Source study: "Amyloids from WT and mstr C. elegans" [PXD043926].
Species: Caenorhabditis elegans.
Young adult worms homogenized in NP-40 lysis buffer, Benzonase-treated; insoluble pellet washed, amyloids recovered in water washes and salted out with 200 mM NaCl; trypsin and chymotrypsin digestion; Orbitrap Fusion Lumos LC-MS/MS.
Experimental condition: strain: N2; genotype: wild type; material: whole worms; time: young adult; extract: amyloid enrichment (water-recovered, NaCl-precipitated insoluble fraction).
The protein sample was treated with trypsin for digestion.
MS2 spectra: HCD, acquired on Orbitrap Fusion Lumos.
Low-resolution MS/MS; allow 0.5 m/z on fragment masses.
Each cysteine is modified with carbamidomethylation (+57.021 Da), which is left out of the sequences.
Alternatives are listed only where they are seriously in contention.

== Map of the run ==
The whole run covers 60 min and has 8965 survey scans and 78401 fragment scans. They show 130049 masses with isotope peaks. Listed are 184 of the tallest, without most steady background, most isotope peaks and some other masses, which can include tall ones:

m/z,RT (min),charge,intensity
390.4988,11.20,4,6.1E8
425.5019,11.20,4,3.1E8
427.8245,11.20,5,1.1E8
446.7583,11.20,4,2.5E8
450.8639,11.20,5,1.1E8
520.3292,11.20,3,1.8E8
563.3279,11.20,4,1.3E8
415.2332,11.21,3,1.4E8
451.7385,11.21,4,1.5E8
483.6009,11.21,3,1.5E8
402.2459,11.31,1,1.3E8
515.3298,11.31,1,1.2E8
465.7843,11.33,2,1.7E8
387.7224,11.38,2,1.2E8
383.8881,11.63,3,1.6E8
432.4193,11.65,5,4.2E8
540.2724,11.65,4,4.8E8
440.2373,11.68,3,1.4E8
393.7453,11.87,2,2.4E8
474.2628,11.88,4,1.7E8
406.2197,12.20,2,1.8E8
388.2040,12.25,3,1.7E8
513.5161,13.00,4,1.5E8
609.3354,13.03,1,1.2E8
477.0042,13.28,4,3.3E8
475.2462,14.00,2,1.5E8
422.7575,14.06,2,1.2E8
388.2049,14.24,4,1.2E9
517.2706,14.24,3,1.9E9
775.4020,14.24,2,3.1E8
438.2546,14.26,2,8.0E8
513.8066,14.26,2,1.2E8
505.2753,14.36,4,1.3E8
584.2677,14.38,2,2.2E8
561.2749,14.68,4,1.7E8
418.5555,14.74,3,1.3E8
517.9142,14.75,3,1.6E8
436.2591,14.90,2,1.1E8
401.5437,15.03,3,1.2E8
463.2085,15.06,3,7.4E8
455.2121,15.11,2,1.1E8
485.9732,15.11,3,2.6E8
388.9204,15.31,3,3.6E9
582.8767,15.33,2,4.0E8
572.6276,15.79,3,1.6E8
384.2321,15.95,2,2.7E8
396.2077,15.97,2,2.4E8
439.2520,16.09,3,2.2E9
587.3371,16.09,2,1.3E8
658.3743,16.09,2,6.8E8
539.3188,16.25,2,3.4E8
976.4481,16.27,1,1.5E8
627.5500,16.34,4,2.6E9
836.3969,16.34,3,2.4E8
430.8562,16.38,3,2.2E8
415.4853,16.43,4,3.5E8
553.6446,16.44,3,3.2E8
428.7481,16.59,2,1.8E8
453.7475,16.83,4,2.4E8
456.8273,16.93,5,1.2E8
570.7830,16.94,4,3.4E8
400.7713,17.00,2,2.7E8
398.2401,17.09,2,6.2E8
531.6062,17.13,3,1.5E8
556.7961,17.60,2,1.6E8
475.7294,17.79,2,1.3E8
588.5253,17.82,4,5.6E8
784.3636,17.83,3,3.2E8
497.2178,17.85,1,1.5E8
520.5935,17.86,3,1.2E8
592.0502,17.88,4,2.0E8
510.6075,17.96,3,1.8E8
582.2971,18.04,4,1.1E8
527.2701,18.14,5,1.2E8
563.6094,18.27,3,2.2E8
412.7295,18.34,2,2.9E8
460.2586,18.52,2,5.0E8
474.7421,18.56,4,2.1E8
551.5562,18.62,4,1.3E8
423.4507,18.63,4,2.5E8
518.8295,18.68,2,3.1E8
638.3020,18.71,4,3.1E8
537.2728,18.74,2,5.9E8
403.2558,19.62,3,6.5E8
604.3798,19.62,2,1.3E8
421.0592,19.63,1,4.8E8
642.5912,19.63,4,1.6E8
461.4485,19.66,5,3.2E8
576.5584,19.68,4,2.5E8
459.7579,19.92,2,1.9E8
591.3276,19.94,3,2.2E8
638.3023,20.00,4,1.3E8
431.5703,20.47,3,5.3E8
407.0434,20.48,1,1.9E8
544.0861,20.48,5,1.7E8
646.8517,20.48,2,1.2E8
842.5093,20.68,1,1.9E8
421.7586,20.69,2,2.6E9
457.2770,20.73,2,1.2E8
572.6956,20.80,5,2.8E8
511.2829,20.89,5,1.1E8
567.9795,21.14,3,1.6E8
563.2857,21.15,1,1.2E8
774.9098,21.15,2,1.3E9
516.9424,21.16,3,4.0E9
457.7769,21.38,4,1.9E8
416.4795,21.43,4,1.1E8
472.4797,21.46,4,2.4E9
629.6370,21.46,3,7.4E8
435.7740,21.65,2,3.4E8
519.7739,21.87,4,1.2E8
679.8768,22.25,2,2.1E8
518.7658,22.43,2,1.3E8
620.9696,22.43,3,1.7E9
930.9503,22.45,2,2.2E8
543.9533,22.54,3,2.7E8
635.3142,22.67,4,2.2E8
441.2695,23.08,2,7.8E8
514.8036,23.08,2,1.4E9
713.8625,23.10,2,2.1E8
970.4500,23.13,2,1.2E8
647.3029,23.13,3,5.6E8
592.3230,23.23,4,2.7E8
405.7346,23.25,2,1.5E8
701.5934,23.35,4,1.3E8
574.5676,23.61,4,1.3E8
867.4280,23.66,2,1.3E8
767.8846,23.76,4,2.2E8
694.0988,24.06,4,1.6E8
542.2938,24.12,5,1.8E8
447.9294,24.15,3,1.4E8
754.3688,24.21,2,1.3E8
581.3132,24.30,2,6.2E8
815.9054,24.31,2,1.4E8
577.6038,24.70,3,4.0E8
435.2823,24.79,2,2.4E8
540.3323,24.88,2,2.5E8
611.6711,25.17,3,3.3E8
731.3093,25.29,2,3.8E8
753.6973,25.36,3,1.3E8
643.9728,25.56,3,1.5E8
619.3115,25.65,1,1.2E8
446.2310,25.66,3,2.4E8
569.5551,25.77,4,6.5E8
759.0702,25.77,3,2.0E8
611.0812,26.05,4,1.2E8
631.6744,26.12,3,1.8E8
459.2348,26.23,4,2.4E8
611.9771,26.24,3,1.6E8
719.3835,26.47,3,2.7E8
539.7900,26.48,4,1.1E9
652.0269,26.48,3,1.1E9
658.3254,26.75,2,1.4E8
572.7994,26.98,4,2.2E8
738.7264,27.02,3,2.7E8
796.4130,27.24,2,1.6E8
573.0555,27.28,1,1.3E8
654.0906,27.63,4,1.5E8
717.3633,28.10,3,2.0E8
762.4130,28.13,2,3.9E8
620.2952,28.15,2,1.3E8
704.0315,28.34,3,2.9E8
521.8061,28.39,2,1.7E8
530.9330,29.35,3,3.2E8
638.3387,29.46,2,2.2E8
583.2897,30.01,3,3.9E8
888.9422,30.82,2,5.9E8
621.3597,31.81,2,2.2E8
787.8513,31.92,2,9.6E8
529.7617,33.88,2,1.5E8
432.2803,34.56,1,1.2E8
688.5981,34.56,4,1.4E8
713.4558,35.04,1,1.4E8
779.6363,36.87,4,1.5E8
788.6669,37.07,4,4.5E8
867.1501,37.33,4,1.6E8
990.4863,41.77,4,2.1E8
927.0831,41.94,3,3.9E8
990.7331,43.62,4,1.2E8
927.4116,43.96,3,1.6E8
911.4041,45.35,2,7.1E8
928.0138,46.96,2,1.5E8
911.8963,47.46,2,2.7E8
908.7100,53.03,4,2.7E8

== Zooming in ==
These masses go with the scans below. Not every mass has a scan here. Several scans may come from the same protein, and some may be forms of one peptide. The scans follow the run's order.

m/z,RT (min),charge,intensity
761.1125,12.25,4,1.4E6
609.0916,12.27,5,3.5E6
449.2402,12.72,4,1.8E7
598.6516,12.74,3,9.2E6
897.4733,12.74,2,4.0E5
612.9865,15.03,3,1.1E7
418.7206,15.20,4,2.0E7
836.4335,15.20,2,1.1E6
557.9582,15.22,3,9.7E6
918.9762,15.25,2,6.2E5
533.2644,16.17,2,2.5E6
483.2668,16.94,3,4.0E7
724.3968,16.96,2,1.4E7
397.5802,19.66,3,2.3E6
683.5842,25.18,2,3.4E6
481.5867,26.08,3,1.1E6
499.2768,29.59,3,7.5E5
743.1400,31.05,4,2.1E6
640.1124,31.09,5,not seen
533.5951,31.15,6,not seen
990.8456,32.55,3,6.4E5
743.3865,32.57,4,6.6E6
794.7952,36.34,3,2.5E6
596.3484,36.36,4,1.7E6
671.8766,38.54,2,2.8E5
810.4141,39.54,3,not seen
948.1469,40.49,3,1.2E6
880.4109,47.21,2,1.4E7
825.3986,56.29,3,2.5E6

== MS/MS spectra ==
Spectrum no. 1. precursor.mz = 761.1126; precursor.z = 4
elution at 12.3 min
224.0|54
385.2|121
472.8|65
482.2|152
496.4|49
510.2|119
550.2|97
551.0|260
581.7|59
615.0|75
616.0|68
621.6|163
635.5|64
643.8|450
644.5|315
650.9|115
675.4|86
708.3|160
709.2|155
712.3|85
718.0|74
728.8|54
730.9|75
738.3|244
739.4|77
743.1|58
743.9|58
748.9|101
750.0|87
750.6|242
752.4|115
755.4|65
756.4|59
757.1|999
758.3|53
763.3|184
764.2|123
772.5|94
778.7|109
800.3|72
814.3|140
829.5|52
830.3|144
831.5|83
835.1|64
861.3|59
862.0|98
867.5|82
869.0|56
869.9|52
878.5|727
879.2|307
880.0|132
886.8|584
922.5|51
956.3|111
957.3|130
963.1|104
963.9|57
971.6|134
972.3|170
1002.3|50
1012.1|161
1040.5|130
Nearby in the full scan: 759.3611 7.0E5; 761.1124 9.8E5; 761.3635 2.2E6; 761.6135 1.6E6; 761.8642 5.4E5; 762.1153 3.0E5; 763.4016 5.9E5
Putative peptide: GGNRGPP(+15.99)GPRGPP(+15.99)GEAGPDGEGGRP(+15.99)GQAGQTR
Estimated confidence: 0.60
Assigned peaks:
830.3	y8
551.0	y11++
814.3	y17++
1012.1	y21++
1040.5	y22++
867.5	y27+++
886.8	y28+++
385.2	b4
510.2	b11++
708.3	b15++
772.5	b17++
971.6	b21++
763.3	b17-H2O++
643.8	b14++ or y13++
778.7	y16++ or y24+++
878.5	y18++ or b19++
831.5	y8 13C

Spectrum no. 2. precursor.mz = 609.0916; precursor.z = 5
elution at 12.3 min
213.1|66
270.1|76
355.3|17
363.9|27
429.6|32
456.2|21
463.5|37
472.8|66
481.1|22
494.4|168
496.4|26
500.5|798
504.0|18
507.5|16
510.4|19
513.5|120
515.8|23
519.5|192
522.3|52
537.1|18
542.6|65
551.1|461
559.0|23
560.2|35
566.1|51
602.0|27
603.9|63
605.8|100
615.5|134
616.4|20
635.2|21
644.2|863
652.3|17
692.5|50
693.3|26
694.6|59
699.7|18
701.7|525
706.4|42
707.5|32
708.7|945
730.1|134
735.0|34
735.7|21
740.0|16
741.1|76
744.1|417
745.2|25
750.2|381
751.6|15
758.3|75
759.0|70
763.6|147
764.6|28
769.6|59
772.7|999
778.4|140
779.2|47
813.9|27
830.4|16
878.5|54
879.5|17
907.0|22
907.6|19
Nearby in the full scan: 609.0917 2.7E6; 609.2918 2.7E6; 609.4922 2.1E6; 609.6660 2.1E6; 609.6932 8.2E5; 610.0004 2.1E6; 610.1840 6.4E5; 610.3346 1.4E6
Putative peptide: GGNRGPP(+15.99)GPRGPP(+15.99)GEAGPDGEGGRP(+15.99)GQAGQTR
Estimated confidence: 0.30
Assigned peaks:
551.1	y11++
701.7	y14++
750.2	y15++
519.5	y16+++
813.9	y17++
708.7	b15++
744.1	b16++
772.7	b17++
763.6	b17-H2O++
615.5	b13++ or y12++
644.2	b14++ or y13++
778.4	y16++ or a9
605.8	precursor-H2O^5

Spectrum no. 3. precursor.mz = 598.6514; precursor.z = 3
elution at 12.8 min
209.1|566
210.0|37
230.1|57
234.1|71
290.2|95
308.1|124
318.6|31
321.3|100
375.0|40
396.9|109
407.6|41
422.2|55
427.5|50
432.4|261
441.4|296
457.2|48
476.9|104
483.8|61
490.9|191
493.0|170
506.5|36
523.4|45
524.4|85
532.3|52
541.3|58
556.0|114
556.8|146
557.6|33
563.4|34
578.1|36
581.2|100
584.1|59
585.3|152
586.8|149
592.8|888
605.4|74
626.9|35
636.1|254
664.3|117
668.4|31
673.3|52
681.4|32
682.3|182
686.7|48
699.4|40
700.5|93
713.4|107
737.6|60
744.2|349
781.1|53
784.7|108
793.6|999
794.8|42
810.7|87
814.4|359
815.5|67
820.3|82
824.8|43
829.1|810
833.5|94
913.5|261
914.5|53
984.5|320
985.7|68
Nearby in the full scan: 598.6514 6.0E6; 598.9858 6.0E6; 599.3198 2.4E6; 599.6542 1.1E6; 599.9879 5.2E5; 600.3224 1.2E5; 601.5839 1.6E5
Putative peptide: HAVSEGTKAVTKYTSSK
Estimated confidence: 0.99
Assigned peaks:
234.1	y2
321.3	y3
422.2	y4
585.3	y5
713.4	y6
814.4	y7
913.5	y8
457.2	y8++
984.5	y9
493.0	y9++
556.8	y10++
636.1	y12++
700.5	y13++
744.2	y14++
793.6	y15++
829.1	y16++
209.1	b2
308.1	b3
524.4	b5
581.2	b6
682.3	b7
441.4	b9++
490.9	b10++
541.3	b11++
605.4	b12++
737.6	b14++
781.1	b15++
483.8	y9-H2O++
290.2	b3-H2O
664.3	b7-H2O
396.9	b8-H2O++
432.4	b9-H2O++
532.3	b11-H2O++
592.8	precursor-H2O+++
815.5	y7 13C
914.5	y8 13C
985.7	y9 13C

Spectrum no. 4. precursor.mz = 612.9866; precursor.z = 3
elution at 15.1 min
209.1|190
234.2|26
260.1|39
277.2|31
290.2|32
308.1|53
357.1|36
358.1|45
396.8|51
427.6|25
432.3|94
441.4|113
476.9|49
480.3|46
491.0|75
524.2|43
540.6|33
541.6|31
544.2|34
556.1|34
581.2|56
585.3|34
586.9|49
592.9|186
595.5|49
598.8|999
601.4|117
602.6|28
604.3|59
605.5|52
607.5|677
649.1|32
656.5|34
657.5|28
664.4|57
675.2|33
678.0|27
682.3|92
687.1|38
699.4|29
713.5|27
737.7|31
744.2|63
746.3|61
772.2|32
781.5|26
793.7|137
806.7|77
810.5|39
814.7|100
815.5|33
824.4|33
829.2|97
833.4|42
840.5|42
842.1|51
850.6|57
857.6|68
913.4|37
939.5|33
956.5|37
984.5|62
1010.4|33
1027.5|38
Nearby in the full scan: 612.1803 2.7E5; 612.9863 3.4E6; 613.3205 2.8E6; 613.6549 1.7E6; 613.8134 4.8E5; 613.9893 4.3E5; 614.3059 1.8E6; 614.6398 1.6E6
Putative peptide: none found

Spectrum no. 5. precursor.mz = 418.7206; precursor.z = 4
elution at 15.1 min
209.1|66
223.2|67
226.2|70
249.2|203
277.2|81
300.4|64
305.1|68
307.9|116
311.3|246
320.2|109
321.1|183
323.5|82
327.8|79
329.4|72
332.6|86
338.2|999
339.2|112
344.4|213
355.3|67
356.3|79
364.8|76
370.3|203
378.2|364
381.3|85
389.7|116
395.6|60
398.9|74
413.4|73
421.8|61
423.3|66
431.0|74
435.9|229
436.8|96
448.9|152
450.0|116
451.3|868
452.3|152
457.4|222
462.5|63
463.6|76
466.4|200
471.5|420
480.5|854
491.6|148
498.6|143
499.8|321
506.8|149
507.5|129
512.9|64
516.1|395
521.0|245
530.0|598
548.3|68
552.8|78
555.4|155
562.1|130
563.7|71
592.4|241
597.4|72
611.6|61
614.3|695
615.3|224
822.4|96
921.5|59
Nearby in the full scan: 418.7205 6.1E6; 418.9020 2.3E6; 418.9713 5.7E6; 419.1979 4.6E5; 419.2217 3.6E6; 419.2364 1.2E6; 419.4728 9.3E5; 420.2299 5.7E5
Putative peptide: HARKESYSVYIYR
Estimated confidence: 0.99
Assigned peaks:
338.2	y2
451.3	y3
226.2	y3++
614.3	y4
307.9	y4++
209.1	b2
355.3	b6++
480.5	b8++
530.0	b9++
611.6	b10++
320.2	y2-H2O
597.4	y4-NH3
471.5	b8-H2O++
521.0	b9-H2O++
452.3	y3 13C
615.3	y4 13C

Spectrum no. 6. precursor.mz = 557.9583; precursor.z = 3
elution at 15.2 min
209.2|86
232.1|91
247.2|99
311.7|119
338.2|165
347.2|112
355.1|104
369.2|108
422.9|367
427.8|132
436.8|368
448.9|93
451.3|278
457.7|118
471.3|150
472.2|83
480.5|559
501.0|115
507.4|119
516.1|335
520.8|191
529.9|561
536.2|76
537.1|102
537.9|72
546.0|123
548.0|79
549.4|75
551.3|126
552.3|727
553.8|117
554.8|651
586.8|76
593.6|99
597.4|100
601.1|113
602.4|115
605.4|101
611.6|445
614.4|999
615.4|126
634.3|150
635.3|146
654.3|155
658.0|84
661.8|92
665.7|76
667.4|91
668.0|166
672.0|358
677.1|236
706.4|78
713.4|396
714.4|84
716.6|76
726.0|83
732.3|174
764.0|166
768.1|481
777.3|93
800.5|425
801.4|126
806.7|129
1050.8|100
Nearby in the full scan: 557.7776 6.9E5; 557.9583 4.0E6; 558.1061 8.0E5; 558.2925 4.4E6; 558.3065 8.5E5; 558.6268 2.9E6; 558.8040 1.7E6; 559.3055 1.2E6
The same neutral mass as scan 5, at another charge and at about the same time. The peaks in common include scan 5's b2, b6++, b8++, b9++, b10++, y2, y3 and y4.
Putative peptide: HARKESYSVYIYR
Estimated confidence: 0.99
Assigned peaks:
338.2	y2
451.3	y3
614.4	y4
713.4	y5
800.5	y6
654.3	y10++
732.3	y11++
768.1	y12++
209.2	b2
247.2	b4++
311.7	b5++
355.1	b6++
436.8	b7++
480.5	b8++
529.9	b9++
611.6	b10++
668.0	b11++
347.2	b3-H2O
427.8	b7-H2O++
471.3	b8-H2O++
520.8	b9-H2O++
602.4	b10-H2O++
552.3	precursor-H2O+++
615.4	y4 13C
714.4	y5 13C
801.4	y6 13C

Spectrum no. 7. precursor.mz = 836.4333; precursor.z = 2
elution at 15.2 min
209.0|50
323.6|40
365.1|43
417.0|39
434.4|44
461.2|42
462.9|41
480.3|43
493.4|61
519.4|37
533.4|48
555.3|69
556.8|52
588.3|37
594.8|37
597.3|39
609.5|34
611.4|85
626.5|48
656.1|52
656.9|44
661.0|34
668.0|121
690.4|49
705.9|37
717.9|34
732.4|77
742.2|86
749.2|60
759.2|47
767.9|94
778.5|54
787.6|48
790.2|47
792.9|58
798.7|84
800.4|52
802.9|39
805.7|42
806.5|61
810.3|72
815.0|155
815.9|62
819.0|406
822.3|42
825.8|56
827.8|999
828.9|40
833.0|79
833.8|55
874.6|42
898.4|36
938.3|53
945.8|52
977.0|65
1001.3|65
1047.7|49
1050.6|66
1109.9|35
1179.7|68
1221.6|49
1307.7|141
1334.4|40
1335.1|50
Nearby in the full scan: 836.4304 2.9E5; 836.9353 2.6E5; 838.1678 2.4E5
The same neutral mass as scan 6, at another charge and at about the same time. Recurring here: scan 6's b10++, b11++, y6 and y12++.
Putative peptide: HARKESYSVYIYR
Estimated confidence: 0.99
Assigned peaks:
800.4	y6
1050.6	y8
1179.7	y9
1307.7	y10
767.9	y12++
365.1	b3
493.4	b4
1221.6	b10
611.4	b10++
668.0	b11++
827.8	precursor-H2O++

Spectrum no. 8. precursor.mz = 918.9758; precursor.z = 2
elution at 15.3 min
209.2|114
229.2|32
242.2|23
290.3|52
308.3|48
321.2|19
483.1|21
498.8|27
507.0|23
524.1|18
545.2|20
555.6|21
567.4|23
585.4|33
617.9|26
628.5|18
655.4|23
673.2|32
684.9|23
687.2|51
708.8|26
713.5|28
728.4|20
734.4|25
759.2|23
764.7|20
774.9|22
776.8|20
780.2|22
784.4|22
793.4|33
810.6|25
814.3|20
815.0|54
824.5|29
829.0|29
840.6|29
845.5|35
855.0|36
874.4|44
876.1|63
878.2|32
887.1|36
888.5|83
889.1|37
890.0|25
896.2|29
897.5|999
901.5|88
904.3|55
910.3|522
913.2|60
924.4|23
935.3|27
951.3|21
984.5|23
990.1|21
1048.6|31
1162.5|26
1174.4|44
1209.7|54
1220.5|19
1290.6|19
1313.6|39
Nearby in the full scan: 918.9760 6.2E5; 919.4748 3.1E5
Relative to scan 3, this peptide measures about 43.00 Da heavier. Shared peaks include scan 3's b2, b3, y3, y5, y6 and y9. Moved by the same mass, divided by the ion's charge: scan 3's y15++ to 815.0.
Putative peptide: HAVSEGTK(+43.01)AVTKYTSSK
Estimated confidence: 0.85
Assigned peaks:
321.2	y3
585.4	y5
713.5	y6
984.5	y9
815.0	y15++
209.2	b2
308.3	b3
924.4	b9
567.4	y5-H2O
290.3	b3-H2O
910.3	precursor-H2O++

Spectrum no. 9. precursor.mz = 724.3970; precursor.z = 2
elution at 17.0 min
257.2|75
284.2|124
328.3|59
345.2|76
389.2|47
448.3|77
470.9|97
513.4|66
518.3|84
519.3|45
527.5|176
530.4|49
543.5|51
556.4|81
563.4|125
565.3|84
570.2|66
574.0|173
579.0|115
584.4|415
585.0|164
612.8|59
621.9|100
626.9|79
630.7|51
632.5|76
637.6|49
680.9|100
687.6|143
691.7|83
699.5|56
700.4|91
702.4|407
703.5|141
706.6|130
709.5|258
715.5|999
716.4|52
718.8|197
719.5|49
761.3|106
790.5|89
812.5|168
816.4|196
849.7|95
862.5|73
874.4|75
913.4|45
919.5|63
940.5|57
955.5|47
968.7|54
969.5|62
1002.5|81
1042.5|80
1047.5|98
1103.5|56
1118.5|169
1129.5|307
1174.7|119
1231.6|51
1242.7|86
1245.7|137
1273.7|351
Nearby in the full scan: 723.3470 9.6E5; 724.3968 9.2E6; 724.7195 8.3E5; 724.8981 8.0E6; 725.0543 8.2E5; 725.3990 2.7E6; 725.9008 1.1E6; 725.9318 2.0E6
Putative peptide: STISSREIQTAVR
Estimated confidence: 0.99
Assigned peaks:
345.2	y3
687.6	y6
816.4	y7
530.4	y9++
574.0	y10++
680.9	y12++
389.2	b4
632.5	b6
761.3	b7
874.4	b8
1002.5	b9
1103.5	b10
1174.7	b11
1273.7	b12
257.2	y2-NH3
328.3	y3-NH3
556.4	y5-H2O
955.5	y8-NH3
1042.5	y9-NH3
1129.5	y10-NH3
1242.7	y11-NH3
284.2	b3-H2O
448.3	a5
1245.7	a12
715.5	precursor-H2O++

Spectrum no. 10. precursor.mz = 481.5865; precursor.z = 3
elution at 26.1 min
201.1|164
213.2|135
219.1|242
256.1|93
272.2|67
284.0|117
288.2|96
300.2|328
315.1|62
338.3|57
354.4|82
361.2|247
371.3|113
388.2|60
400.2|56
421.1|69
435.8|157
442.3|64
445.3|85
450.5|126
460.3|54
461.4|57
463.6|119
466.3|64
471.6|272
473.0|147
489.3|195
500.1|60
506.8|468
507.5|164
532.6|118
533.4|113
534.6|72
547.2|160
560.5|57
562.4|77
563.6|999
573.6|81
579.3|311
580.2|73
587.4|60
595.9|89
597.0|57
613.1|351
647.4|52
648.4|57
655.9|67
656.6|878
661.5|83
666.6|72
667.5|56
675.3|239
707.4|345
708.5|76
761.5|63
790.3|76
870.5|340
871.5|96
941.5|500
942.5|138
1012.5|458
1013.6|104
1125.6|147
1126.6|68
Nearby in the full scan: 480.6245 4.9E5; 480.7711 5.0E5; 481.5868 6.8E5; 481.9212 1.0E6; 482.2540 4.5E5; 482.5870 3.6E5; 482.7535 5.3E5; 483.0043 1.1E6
Putative peptide: MSVLAAYKEFQR
Estimated confidence: 0.99
Assigned peaks:
579.3	y4
707.4	y5
354.4	y5++
870.5	y6
435.8	y6++
941.5	y7
471.6	y7++
1012.5	y8
506.8	y8++
1125.6	y9
563.6	y9++
613.1	y10++
656.6	y11++
219.1	b2
647.4	y11-H2O++
201.1	b2-H2O
300.2	b3-H2O
580.2	y4 13C
708.5	y5 13C
871.5	y6 13C
942.5	y7 13C
1013.6	y8 13C
1126.6	y9 13C

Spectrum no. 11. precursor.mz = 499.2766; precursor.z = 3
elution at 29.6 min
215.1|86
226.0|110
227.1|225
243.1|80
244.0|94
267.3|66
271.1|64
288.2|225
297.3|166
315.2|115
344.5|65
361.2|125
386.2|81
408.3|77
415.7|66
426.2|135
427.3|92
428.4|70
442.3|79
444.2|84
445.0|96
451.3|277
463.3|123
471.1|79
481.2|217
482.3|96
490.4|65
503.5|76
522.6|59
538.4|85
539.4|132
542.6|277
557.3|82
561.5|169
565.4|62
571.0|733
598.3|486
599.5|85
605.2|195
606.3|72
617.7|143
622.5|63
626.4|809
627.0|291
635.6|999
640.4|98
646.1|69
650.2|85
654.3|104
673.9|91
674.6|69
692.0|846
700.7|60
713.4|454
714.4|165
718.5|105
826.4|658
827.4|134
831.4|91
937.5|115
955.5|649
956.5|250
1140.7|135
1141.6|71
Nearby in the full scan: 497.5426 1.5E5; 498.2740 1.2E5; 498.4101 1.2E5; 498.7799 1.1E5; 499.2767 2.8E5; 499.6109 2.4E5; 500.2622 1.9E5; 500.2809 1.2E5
Putative peptide: ILEGKELDFYLR
Estimated confidence: 0.99
Assigned peaks:
288.2	y2
451.3	y3
598.3	y4
713.4	y5
826.4	y6
955.5	y7
542.6	y8++
1140.7	y9
571.0	y9++
635.6	y10++
692.0	y11++
227.1	b2
605.2	b10++
937.5	y7-H2O
626.4	y10-H2O++
599.5	y4 13C
714.4	y5 13C
827.4	y6 13C
956.5	y7 13C
1141.6	y9 13C

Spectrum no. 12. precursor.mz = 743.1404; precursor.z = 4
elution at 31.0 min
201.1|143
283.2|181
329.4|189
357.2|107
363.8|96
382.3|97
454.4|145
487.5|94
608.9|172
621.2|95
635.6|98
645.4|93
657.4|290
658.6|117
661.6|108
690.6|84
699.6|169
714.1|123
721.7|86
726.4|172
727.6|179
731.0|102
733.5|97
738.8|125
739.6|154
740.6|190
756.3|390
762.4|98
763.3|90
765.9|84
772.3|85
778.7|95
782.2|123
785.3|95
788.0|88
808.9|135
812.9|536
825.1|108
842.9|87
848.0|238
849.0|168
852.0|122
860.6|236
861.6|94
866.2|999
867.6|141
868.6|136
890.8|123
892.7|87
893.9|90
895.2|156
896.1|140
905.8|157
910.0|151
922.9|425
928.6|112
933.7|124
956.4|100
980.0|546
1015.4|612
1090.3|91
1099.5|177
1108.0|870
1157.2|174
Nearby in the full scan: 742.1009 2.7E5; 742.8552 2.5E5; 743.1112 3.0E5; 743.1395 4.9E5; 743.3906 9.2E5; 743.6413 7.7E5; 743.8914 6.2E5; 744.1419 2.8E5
Putative peptide: ISSSPGQVGQANGYILEGKELDFYLRK
Estimated confidence: 0.90
Assigned peaks:
726.4	y5
363.8	y5++
699.6	y11++
812.9	y13++
893.9	y14++
922.9	y15++
980.0	y16++
1015.4	y17++
1108.0	y19++
1157.2	y20++
866.2	y23+++
201.1	b2
657.4	b7
756.3	b8
357.2	b4-H2O

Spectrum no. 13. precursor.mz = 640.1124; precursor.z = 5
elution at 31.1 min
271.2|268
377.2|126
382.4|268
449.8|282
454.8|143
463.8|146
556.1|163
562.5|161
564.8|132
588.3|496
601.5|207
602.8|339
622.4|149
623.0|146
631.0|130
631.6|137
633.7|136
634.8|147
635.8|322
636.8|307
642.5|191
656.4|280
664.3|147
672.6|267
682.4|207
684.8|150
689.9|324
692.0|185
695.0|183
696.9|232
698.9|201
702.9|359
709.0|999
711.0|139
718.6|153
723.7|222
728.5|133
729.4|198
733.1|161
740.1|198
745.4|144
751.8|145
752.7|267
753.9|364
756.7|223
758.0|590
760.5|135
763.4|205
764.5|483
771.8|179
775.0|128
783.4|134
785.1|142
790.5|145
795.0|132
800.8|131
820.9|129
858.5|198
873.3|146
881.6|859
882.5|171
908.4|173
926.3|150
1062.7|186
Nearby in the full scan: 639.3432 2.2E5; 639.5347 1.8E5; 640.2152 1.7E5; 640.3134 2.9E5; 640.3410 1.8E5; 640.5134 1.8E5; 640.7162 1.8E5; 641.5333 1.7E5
Putative peptide: HQHTDGSYFGTGFPHMLFFVHPDLRPR
Estimated confidence: 0.99
Assigned peaks:
656.4	y5
764.5	y12++
881.6	y14++
588.3	y14+++
689.9	y17+++
1062.7	y18++
709.0	y18+++
763.4	b7
382.4	b7++
463.8	b8++
718.6	b13++
745.4	b7-H2O
908.4	b8-H2O
758.0	y19+++ or b14-H2O++

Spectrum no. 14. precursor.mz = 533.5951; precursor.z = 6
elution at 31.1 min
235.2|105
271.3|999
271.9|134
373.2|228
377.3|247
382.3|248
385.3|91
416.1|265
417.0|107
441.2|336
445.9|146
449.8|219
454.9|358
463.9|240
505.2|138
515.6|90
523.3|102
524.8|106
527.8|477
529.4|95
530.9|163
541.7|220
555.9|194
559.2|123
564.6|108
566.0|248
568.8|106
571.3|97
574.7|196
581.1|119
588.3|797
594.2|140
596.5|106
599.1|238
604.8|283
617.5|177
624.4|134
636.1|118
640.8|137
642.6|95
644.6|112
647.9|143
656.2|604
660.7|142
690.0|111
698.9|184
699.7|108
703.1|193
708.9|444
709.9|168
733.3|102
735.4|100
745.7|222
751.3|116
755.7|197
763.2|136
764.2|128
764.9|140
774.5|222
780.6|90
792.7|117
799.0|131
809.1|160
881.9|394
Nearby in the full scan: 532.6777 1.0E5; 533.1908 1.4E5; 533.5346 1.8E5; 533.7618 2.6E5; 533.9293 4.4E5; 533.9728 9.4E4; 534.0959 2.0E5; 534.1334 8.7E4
The same neutral mass as scan 13, at another charge and at about the same time. Recurring here: scan 13's b7, b7++, b8++, y14++, y14+++ and y18+++.
Putative peptide: HQHTDGSYFGTGFPHMLFFVHPDLRPR
Estimated confidence: 0.99
Assigned peaks:
271.3	y4++
881.9	y14++
588.3	y14+++
708.9	y18+++
763.2	b7
382.3	b7++
463.9	b8++
566.0	b10++
656.2	y5 or y16+++

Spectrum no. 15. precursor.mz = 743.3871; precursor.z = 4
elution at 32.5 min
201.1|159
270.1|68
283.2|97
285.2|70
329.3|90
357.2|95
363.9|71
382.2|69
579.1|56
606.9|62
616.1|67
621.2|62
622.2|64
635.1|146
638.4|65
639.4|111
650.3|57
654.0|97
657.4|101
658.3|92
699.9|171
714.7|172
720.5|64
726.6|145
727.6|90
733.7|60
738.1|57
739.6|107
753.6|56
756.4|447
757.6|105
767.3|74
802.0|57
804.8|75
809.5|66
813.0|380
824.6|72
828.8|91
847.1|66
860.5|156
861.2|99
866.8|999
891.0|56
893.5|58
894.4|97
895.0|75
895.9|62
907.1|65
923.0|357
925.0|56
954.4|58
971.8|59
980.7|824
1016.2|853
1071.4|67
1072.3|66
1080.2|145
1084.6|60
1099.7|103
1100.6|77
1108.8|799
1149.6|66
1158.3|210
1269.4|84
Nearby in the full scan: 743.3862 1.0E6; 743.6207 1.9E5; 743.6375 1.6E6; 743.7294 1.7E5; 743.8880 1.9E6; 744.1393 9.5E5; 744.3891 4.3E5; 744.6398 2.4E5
Putative peptide: not identified

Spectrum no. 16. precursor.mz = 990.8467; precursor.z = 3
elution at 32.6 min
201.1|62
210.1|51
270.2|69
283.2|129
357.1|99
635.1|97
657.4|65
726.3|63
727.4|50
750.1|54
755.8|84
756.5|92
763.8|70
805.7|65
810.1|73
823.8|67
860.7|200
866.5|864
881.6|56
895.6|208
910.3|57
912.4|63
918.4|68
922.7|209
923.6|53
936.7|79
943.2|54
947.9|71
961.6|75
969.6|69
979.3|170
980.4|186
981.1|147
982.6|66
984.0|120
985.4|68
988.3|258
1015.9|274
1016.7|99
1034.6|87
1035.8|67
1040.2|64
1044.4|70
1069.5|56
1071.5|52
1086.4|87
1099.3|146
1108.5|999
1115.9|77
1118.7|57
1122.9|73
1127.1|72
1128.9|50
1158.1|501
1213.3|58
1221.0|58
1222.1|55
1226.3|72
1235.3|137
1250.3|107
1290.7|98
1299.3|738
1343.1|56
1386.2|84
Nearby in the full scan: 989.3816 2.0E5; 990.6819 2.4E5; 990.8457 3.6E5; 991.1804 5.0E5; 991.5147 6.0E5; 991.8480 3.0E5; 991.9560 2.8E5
Relative to scan 12, this peptide measures about 0.99 Da heavier. The peaks in common include scan 12's b7, b8, y5, y15++, y16++, y17++, y19++ and y23+++.
Putative peptide: ISSSPGQVGQAN(+0.98)GYILEGKELDFYLRK
Estimated confidence: 0.80
Assigned peaks:
726.3	y5
635.1	y10++
755.8	y12++
922.7	y15++
980.4	y16++
1015.9	y17++
1108.5	y19++
1158.1	y20++
1250.3	y22++
866.5	y23+++
1386.2	y25++
201.1	b2
657.4	b7
756.5	b8
1099.3	y19-H2O++
270.2	b3-H2O
357.1	b4-H2O

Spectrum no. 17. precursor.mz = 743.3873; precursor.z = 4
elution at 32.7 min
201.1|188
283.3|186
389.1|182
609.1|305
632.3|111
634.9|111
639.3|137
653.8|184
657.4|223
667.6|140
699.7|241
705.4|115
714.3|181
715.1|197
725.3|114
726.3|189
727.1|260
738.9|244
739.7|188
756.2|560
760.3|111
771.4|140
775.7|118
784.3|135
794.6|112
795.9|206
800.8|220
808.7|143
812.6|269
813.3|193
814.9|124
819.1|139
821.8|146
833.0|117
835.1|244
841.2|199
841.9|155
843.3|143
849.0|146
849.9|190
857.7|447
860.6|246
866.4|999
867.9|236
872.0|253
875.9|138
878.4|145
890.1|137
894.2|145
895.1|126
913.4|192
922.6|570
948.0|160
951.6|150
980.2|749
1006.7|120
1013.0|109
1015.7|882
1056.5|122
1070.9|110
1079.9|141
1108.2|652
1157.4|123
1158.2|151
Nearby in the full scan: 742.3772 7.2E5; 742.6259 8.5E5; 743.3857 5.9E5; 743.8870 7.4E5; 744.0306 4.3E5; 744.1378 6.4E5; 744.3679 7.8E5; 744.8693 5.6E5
Relative to scan 12, the neutral mass is about 0.99 Da heavier. Recurring here: scan 12's y13++, y14++, y15++, y16++, y17++, y19++, y20++ and y23+++.
Putative peptide: ISSSPGQVGQAN(+0.98)GYILEGKELDFYLRK
Estimated confidence: 0.95
Assigned peaks:
726.3	y5
841.2	y6
634.9	y10++
812.6	y13++
894.2	y14++
922.6	y15++
980.2	y16++
653.8	y16+++
1015.7	y17++
1079.9	y18++
1108.2	y19++
1157.4	y20++
814.9	y21+++
866.4	y23+++
201.1	b2
657.4	b7
756.2	b8
813.3	b9
639.3	b7-H2O
913.4	a10 or y15-H2O++

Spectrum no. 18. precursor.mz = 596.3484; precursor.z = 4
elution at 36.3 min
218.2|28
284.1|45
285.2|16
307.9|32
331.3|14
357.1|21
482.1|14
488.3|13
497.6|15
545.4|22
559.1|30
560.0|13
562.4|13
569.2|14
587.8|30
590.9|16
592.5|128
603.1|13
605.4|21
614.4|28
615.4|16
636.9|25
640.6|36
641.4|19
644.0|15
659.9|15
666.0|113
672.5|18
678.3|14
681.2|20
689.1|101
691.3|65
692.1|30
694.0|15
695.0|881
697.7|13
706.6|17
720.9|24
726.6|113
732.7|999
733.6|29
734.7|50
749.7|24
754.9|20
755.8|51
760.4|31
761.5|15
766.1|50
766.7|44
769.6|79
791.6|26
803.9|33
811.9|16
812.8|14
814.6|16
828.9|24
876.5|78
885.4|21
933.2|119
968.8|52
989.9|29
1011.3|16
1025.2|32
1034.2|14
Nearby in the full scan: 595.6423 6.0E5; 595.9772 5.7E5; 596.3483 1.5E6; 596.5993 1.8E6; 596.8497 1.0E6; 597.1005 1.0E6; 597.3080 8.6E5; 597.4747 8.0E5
Putative peptide: STISSREIQTAVRLILPGELAK
Estimated confidence: 0.99
Assigned peaks:
218.2	y2
640.6	y12++
587.8	b11++
933.2	b17++
284.1	b3-H2O

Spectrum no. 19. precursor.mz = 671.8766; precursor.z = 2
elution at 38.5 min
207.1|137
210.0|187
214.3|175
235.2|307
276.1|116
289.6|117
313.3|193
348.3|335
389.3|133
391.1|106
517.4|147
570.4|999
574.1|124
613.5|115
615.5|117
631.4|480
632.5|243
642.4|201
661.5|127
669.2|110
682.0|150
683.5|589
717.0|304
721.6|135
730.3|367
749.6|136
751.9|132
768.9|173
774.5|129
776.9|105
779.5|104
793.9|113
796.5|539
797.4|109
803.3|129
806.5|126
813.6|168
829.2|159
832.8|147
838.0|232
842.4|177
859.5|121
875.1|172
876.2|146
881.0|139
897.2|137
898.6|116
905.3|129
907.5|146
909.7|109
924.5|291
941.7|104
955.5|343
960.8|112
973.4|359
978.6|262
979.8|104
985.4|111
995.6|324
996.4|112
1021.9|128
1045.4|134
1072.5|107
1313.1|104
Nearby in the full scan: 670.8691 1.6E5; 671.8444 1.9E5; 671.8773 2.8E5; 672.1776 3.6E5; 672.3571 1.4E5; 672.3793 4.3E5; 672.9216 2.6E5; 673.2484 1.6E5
Putative peptide: SFLAQLIPNPSR
Estimated confidence: 0.99
Assigned peaks:
570.4	y5
683.5	y6
796.5	y7
924.5	y8
995.6	y9
235.2	b2
348.3	b3
779.5	y7-NH3
907.5	y8-NH3
978.6	y9-NH3
642.4	b6-H2O
207.1	a2
797.4	y7 13C
996.4	y9 13C

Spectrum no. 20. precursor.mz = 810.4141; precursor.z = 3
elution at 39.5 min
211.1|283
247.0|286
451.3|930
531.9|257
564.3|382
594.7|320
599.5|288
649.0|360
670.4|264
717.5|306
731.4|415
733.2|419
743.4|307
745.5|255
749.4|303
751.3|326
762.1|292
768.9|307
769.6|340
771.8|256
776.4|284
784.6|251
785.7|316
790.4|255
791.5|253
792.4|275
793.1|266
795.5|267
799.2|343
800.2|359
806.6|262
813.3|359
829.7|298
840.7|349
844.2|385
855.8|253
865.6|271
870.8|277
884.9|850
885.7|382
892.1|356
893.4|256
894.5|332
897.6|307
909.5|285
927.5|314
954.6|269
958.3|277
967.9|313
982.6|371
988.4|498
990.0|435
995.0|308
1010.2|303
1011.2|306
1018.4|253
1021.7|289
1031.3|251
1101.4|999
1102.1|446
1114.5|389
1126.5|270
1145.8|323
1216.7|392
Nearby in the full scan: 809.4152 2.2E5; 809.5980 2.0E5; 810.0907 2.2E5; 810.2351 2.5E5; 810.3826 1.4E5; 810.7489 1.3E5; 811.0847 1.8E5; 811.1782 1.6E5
Putative peptide: VQAEYGRLDALVNCAGIAYAFK
Estimated confidence: 0.90
Assigned peaks:
599.5	y5
769.6	y7
840.7	y8
1114.5	y10
813.3	y15++
1216.7	b11
795.5	b14++
982.6	y9-H2O
211.1	b2-NH3
776.4	a7

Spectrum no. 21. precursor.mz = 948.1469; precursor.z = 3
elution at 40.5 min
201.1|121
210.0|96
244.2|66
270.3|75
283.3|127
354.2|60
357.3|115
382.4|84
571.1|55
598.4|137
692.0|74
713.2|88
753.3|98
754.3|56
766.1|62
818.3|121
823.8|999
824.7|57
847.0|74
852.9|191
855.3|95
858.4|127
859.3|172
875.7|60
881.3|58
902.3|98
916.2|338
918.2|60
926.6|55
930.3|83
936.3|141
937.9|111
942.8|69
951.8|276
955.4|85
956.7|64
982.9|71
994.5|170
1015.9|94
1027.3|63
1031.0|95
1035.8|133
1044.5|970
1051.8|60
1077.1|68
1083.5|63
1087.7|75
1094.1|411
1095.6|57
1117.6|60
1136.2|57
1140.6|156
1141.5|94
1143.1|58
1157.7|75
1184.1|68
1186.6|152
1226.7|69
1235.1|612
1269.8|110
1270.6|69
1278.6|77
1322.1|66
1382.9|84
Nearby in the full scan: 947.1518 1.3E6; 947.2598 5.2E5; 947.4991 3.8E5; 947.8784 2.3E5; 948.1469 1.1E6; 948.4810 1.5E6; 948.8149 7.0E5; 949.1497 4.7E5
Compared with scan 17, the neutral mass is about 128.10 Da lighter. Recurring here: that scan's b2. Shifted by that mass, divided by the ion's charge: scan 17's y5 to 598.4 (y4 here), y6 to 713.2 (y5 here), y10++ to 571.1 (y9++ here), y15++ to 858.4 (y14++ here), y16++ to 916.2 (y15++ here).
Putative peptide: ISSSPGQVGQAN(+0.98)GYILEGKELDFYLR
Estimated confidence: 0.95
Assigned peaks:
598.4	y4
713.2	y5
955.4	y7
1083.5	y8
1140.6	y9
571.1	y9++
1269.8	y10
1382.9	y11
692.0	y11++
858.4	y14++
916.2	y15++
951.8	y16++
1015.9	y17++
1044.5	y18++
1094.1	y19++
1157.7	y20++
1186.6	y21++
1235.1	y22++
823.8	y22+++
201.1	b2
994.5	b11-H2O
357.3	b4-H2O or y5++
1141.5	y9 13C
1270.6	y10 13C

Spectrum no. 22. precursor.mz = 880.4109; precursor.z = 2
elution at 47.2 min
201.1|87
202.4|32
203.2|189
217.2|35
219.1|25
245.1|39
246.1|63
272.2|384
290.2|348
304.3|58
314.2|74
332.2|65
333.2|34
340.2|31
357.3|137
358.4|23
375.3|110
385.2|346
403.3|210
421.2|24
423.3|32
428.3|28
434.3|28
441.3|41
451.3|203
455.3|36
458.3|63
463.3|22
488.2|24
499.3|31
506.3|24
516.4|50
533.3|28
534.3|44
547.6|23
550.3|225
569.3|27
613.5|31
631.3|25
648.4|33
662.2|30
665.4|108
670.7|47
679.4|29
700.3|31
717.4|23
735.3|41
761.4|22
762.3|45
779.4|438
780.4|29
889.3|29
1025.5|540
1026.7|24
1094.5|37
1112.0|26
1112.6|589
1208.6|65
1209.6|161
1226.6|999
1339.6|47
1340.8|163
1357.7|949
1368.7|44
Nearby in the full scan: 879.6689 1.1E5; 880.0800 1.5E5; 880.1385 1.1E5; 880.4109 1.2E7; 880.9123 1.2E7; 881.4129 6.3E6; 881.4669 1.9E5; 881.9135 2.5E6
Putative peptide: AMSIMNSFVNDVFER
Estimated confidence: 0.99
Assigned peaks:
304.3	y2
451.3	y3
550.3	y4
665.4	y5
779.4	y6
1025.5	y8
1112.6	y9
1226.6	y10
1357.7	y11
679.4	y11++
203.2	b2
290.2	b3
403.3	b4
534.3	b5
735.3	b7
434.3	y3-NH3
533.3	y4-NH3
761.4	y6-H2O
762.3	y6-NH3
1094.5	y9-H2O
1208.6	y10-H2O
1209.6	y10-NH3
1339.6	y11-H2O
1340.8	y11-NH3
272.2	b3-H2O
385.2	b4-H2O
516.4	b5-H2O
631.3	b6-NH3
717.4	b7-H2O
375.3	a4
506.3	a5
780.4	y6 13C
1026.7	y8 13C

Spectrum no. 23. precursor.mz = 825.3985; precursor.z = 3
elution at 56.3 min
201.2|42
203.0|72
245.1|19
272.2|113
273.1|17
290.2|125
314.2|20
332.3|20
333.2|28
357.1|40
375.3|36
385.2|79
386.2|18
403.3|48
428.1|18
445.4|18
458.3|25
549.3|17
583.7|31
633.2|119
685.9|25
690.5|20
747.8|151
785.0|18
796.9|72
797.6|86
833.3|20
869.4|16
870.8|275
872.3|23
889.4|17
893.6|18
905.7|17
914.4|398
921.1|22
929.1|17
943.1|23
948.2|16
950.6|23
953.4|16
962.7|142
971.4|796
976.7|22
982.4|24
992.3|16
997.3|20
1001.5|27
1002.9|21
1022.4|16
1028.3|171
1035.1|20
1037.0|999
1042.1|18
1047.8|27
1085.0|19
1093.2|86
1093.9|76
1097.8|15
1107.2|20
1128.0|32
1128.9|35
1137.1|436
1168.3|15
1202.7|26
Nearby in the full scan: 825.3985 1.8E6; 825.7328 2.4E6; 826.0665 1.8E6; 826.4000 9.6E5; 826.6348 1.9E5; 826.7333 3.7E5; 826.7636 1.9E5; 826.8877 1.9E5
Relative to scan 22, the neutral mass is about 714.37 Da heavier. The peaks in common include that scan's b2, b3 and b4. Shifted by that mass, divided by the ion's charge: scan 22's y11++ to 1037.0 (y18++ here).
Putative peptide: AMSIMNSFVNDVFERIASEASR
Estimated confidence: 0.99
Assigned peaks:
333.2	y3
633.2	y11++
747.8	y13++
796.9	y14++
870.8	y15++
914.4	y16++
971.4	y17++
1037.0	y18++
1093.2	y19++
1137.1	y20++
203.0	b2
290.2	b3
403.3	b4
1001.5	y9-NH3
272.2	b3-H2O
385.2	b4-H2O
375.3	a4
386.2	b4-H2O 13C

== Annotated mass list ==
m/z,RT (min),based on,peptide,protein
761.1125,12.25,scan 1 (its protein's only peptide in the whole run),GGNRGPP(+15.99)GPRGPP(+15.99)GEAGPDGEGGRP(+15.99)GQAGQTR (uncertain),"col-179, if the peptide is right (rests on one peptide)"
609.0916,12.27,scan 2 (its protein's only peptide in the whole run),GGNRGPP(+15.99)GPRGPP(+15.99)GEAGPDGEGGRP(+15.99)GQAGQTR (only a guess),"col-179, if the peptide is right (rests on one peptide)"
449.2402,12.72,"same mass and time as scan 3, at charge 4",HAVSEGTKAVTKYTSSK,his-41 (or a close relative)
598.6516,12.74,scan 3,HAVSEGTKAVTKYTSSK,his-41 (or a close relative)
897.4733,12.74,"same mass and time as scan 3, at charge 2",HAVSEGTKAVTKYTSSK,his-41 (or a close relative)
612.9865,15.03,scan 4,unlabelled,-
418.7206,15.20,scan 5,HARKESYSVYIYR,his-41 (or a close relative)
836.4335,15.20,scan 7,HARKESYSVYIYR,his-41 (or a close relative)
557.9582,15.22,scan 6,HARKESYSVYIYR,his-41 (or a close relative)
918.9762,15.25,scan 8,HAVSEGTK(+43.01)AVTKYTSSK,his-41 (or a close relative)
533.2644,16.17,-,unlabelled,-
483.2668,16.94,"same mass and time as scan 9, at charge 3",STISSREIQTAVR,his-41 (or a close relative)
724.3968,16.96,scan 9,STISSREIQTAVR,his-41 (or a close relative)
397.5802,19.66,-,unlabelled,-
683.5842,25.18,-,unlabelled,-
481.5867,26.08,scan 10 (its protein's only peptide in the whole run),MSVLAAYKEFQR,nuo-3 (rests on one peptide)
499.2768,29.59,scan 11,ILEGKELDFYLR,rps-8
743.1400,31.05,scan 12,ISSSPGQVGQANGYILEGKELDFYLRK,rps-8
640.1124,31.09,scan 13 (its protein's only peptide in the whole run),HQHTDGSYFGTGFPHMLFFVHPDLRPR,kin-10 (rests on one peptide)
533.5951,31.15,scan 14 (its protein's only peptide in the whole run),HQHTDGSYFGTGFPHMLFFVHPDLRPR,kin-10 (rests on one peptide)
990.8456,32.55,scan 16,ISSSPGQVGQAN(+0.98)GYILEGKELDFYLRK (uncertain),"rps-8, if the peptide is right"
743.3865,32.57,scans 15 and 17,ISSSPGQVGQAN(+0.98)GYILEGKELDFYLRK,rps-8
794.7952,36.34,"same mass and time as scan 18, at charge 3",STISSREIQTAVRLILPGELAK,his-41 (or a close relative)
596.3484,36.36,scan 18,STISSREIQTAVRLILPGELAK,his-41 (or a close relative)
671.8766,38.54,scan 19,SFLAQLIPNPSR,ard-1
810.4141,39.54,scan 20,VQAEYGRLDALVNCAGIAYAFK,ard-1
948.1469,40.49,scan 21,ISSSPGQVGQAN(+0.98)GYILEGKELDFYLR,rps-8
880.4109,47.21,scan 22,AMSIMNSFVNDVFER,his-41 (or a close relative)
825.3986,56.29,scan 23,AMSIMNSFVNDVFERIASEASR,his-41 (or a close relative)

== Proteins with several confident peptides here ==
- Scans 3, 5, 6, 7, 8, 9, 18, 22 and 23: 6 peptides of Probable histone H2B 3 (his-41, Q27484). These scans cover residues 29-41, 56-77 and 85-123 of its 123 residues. Each could also come from a close relative.
- Scans 11, 12, 17 and 21: 3 peptides of Small ribosomal subunit protein eS8 (rps-8, P48156). These scans cover residues 175-201 of its 208 residues. Scan 16 may belong here too.
- Scans 19 and 20: 2 peptides of 3-hydroxyacyl-CoA dehydrogenase type-2 (ard-1, Q19102). These scans cover residues 75-96 and 212-223 of its 258 residues.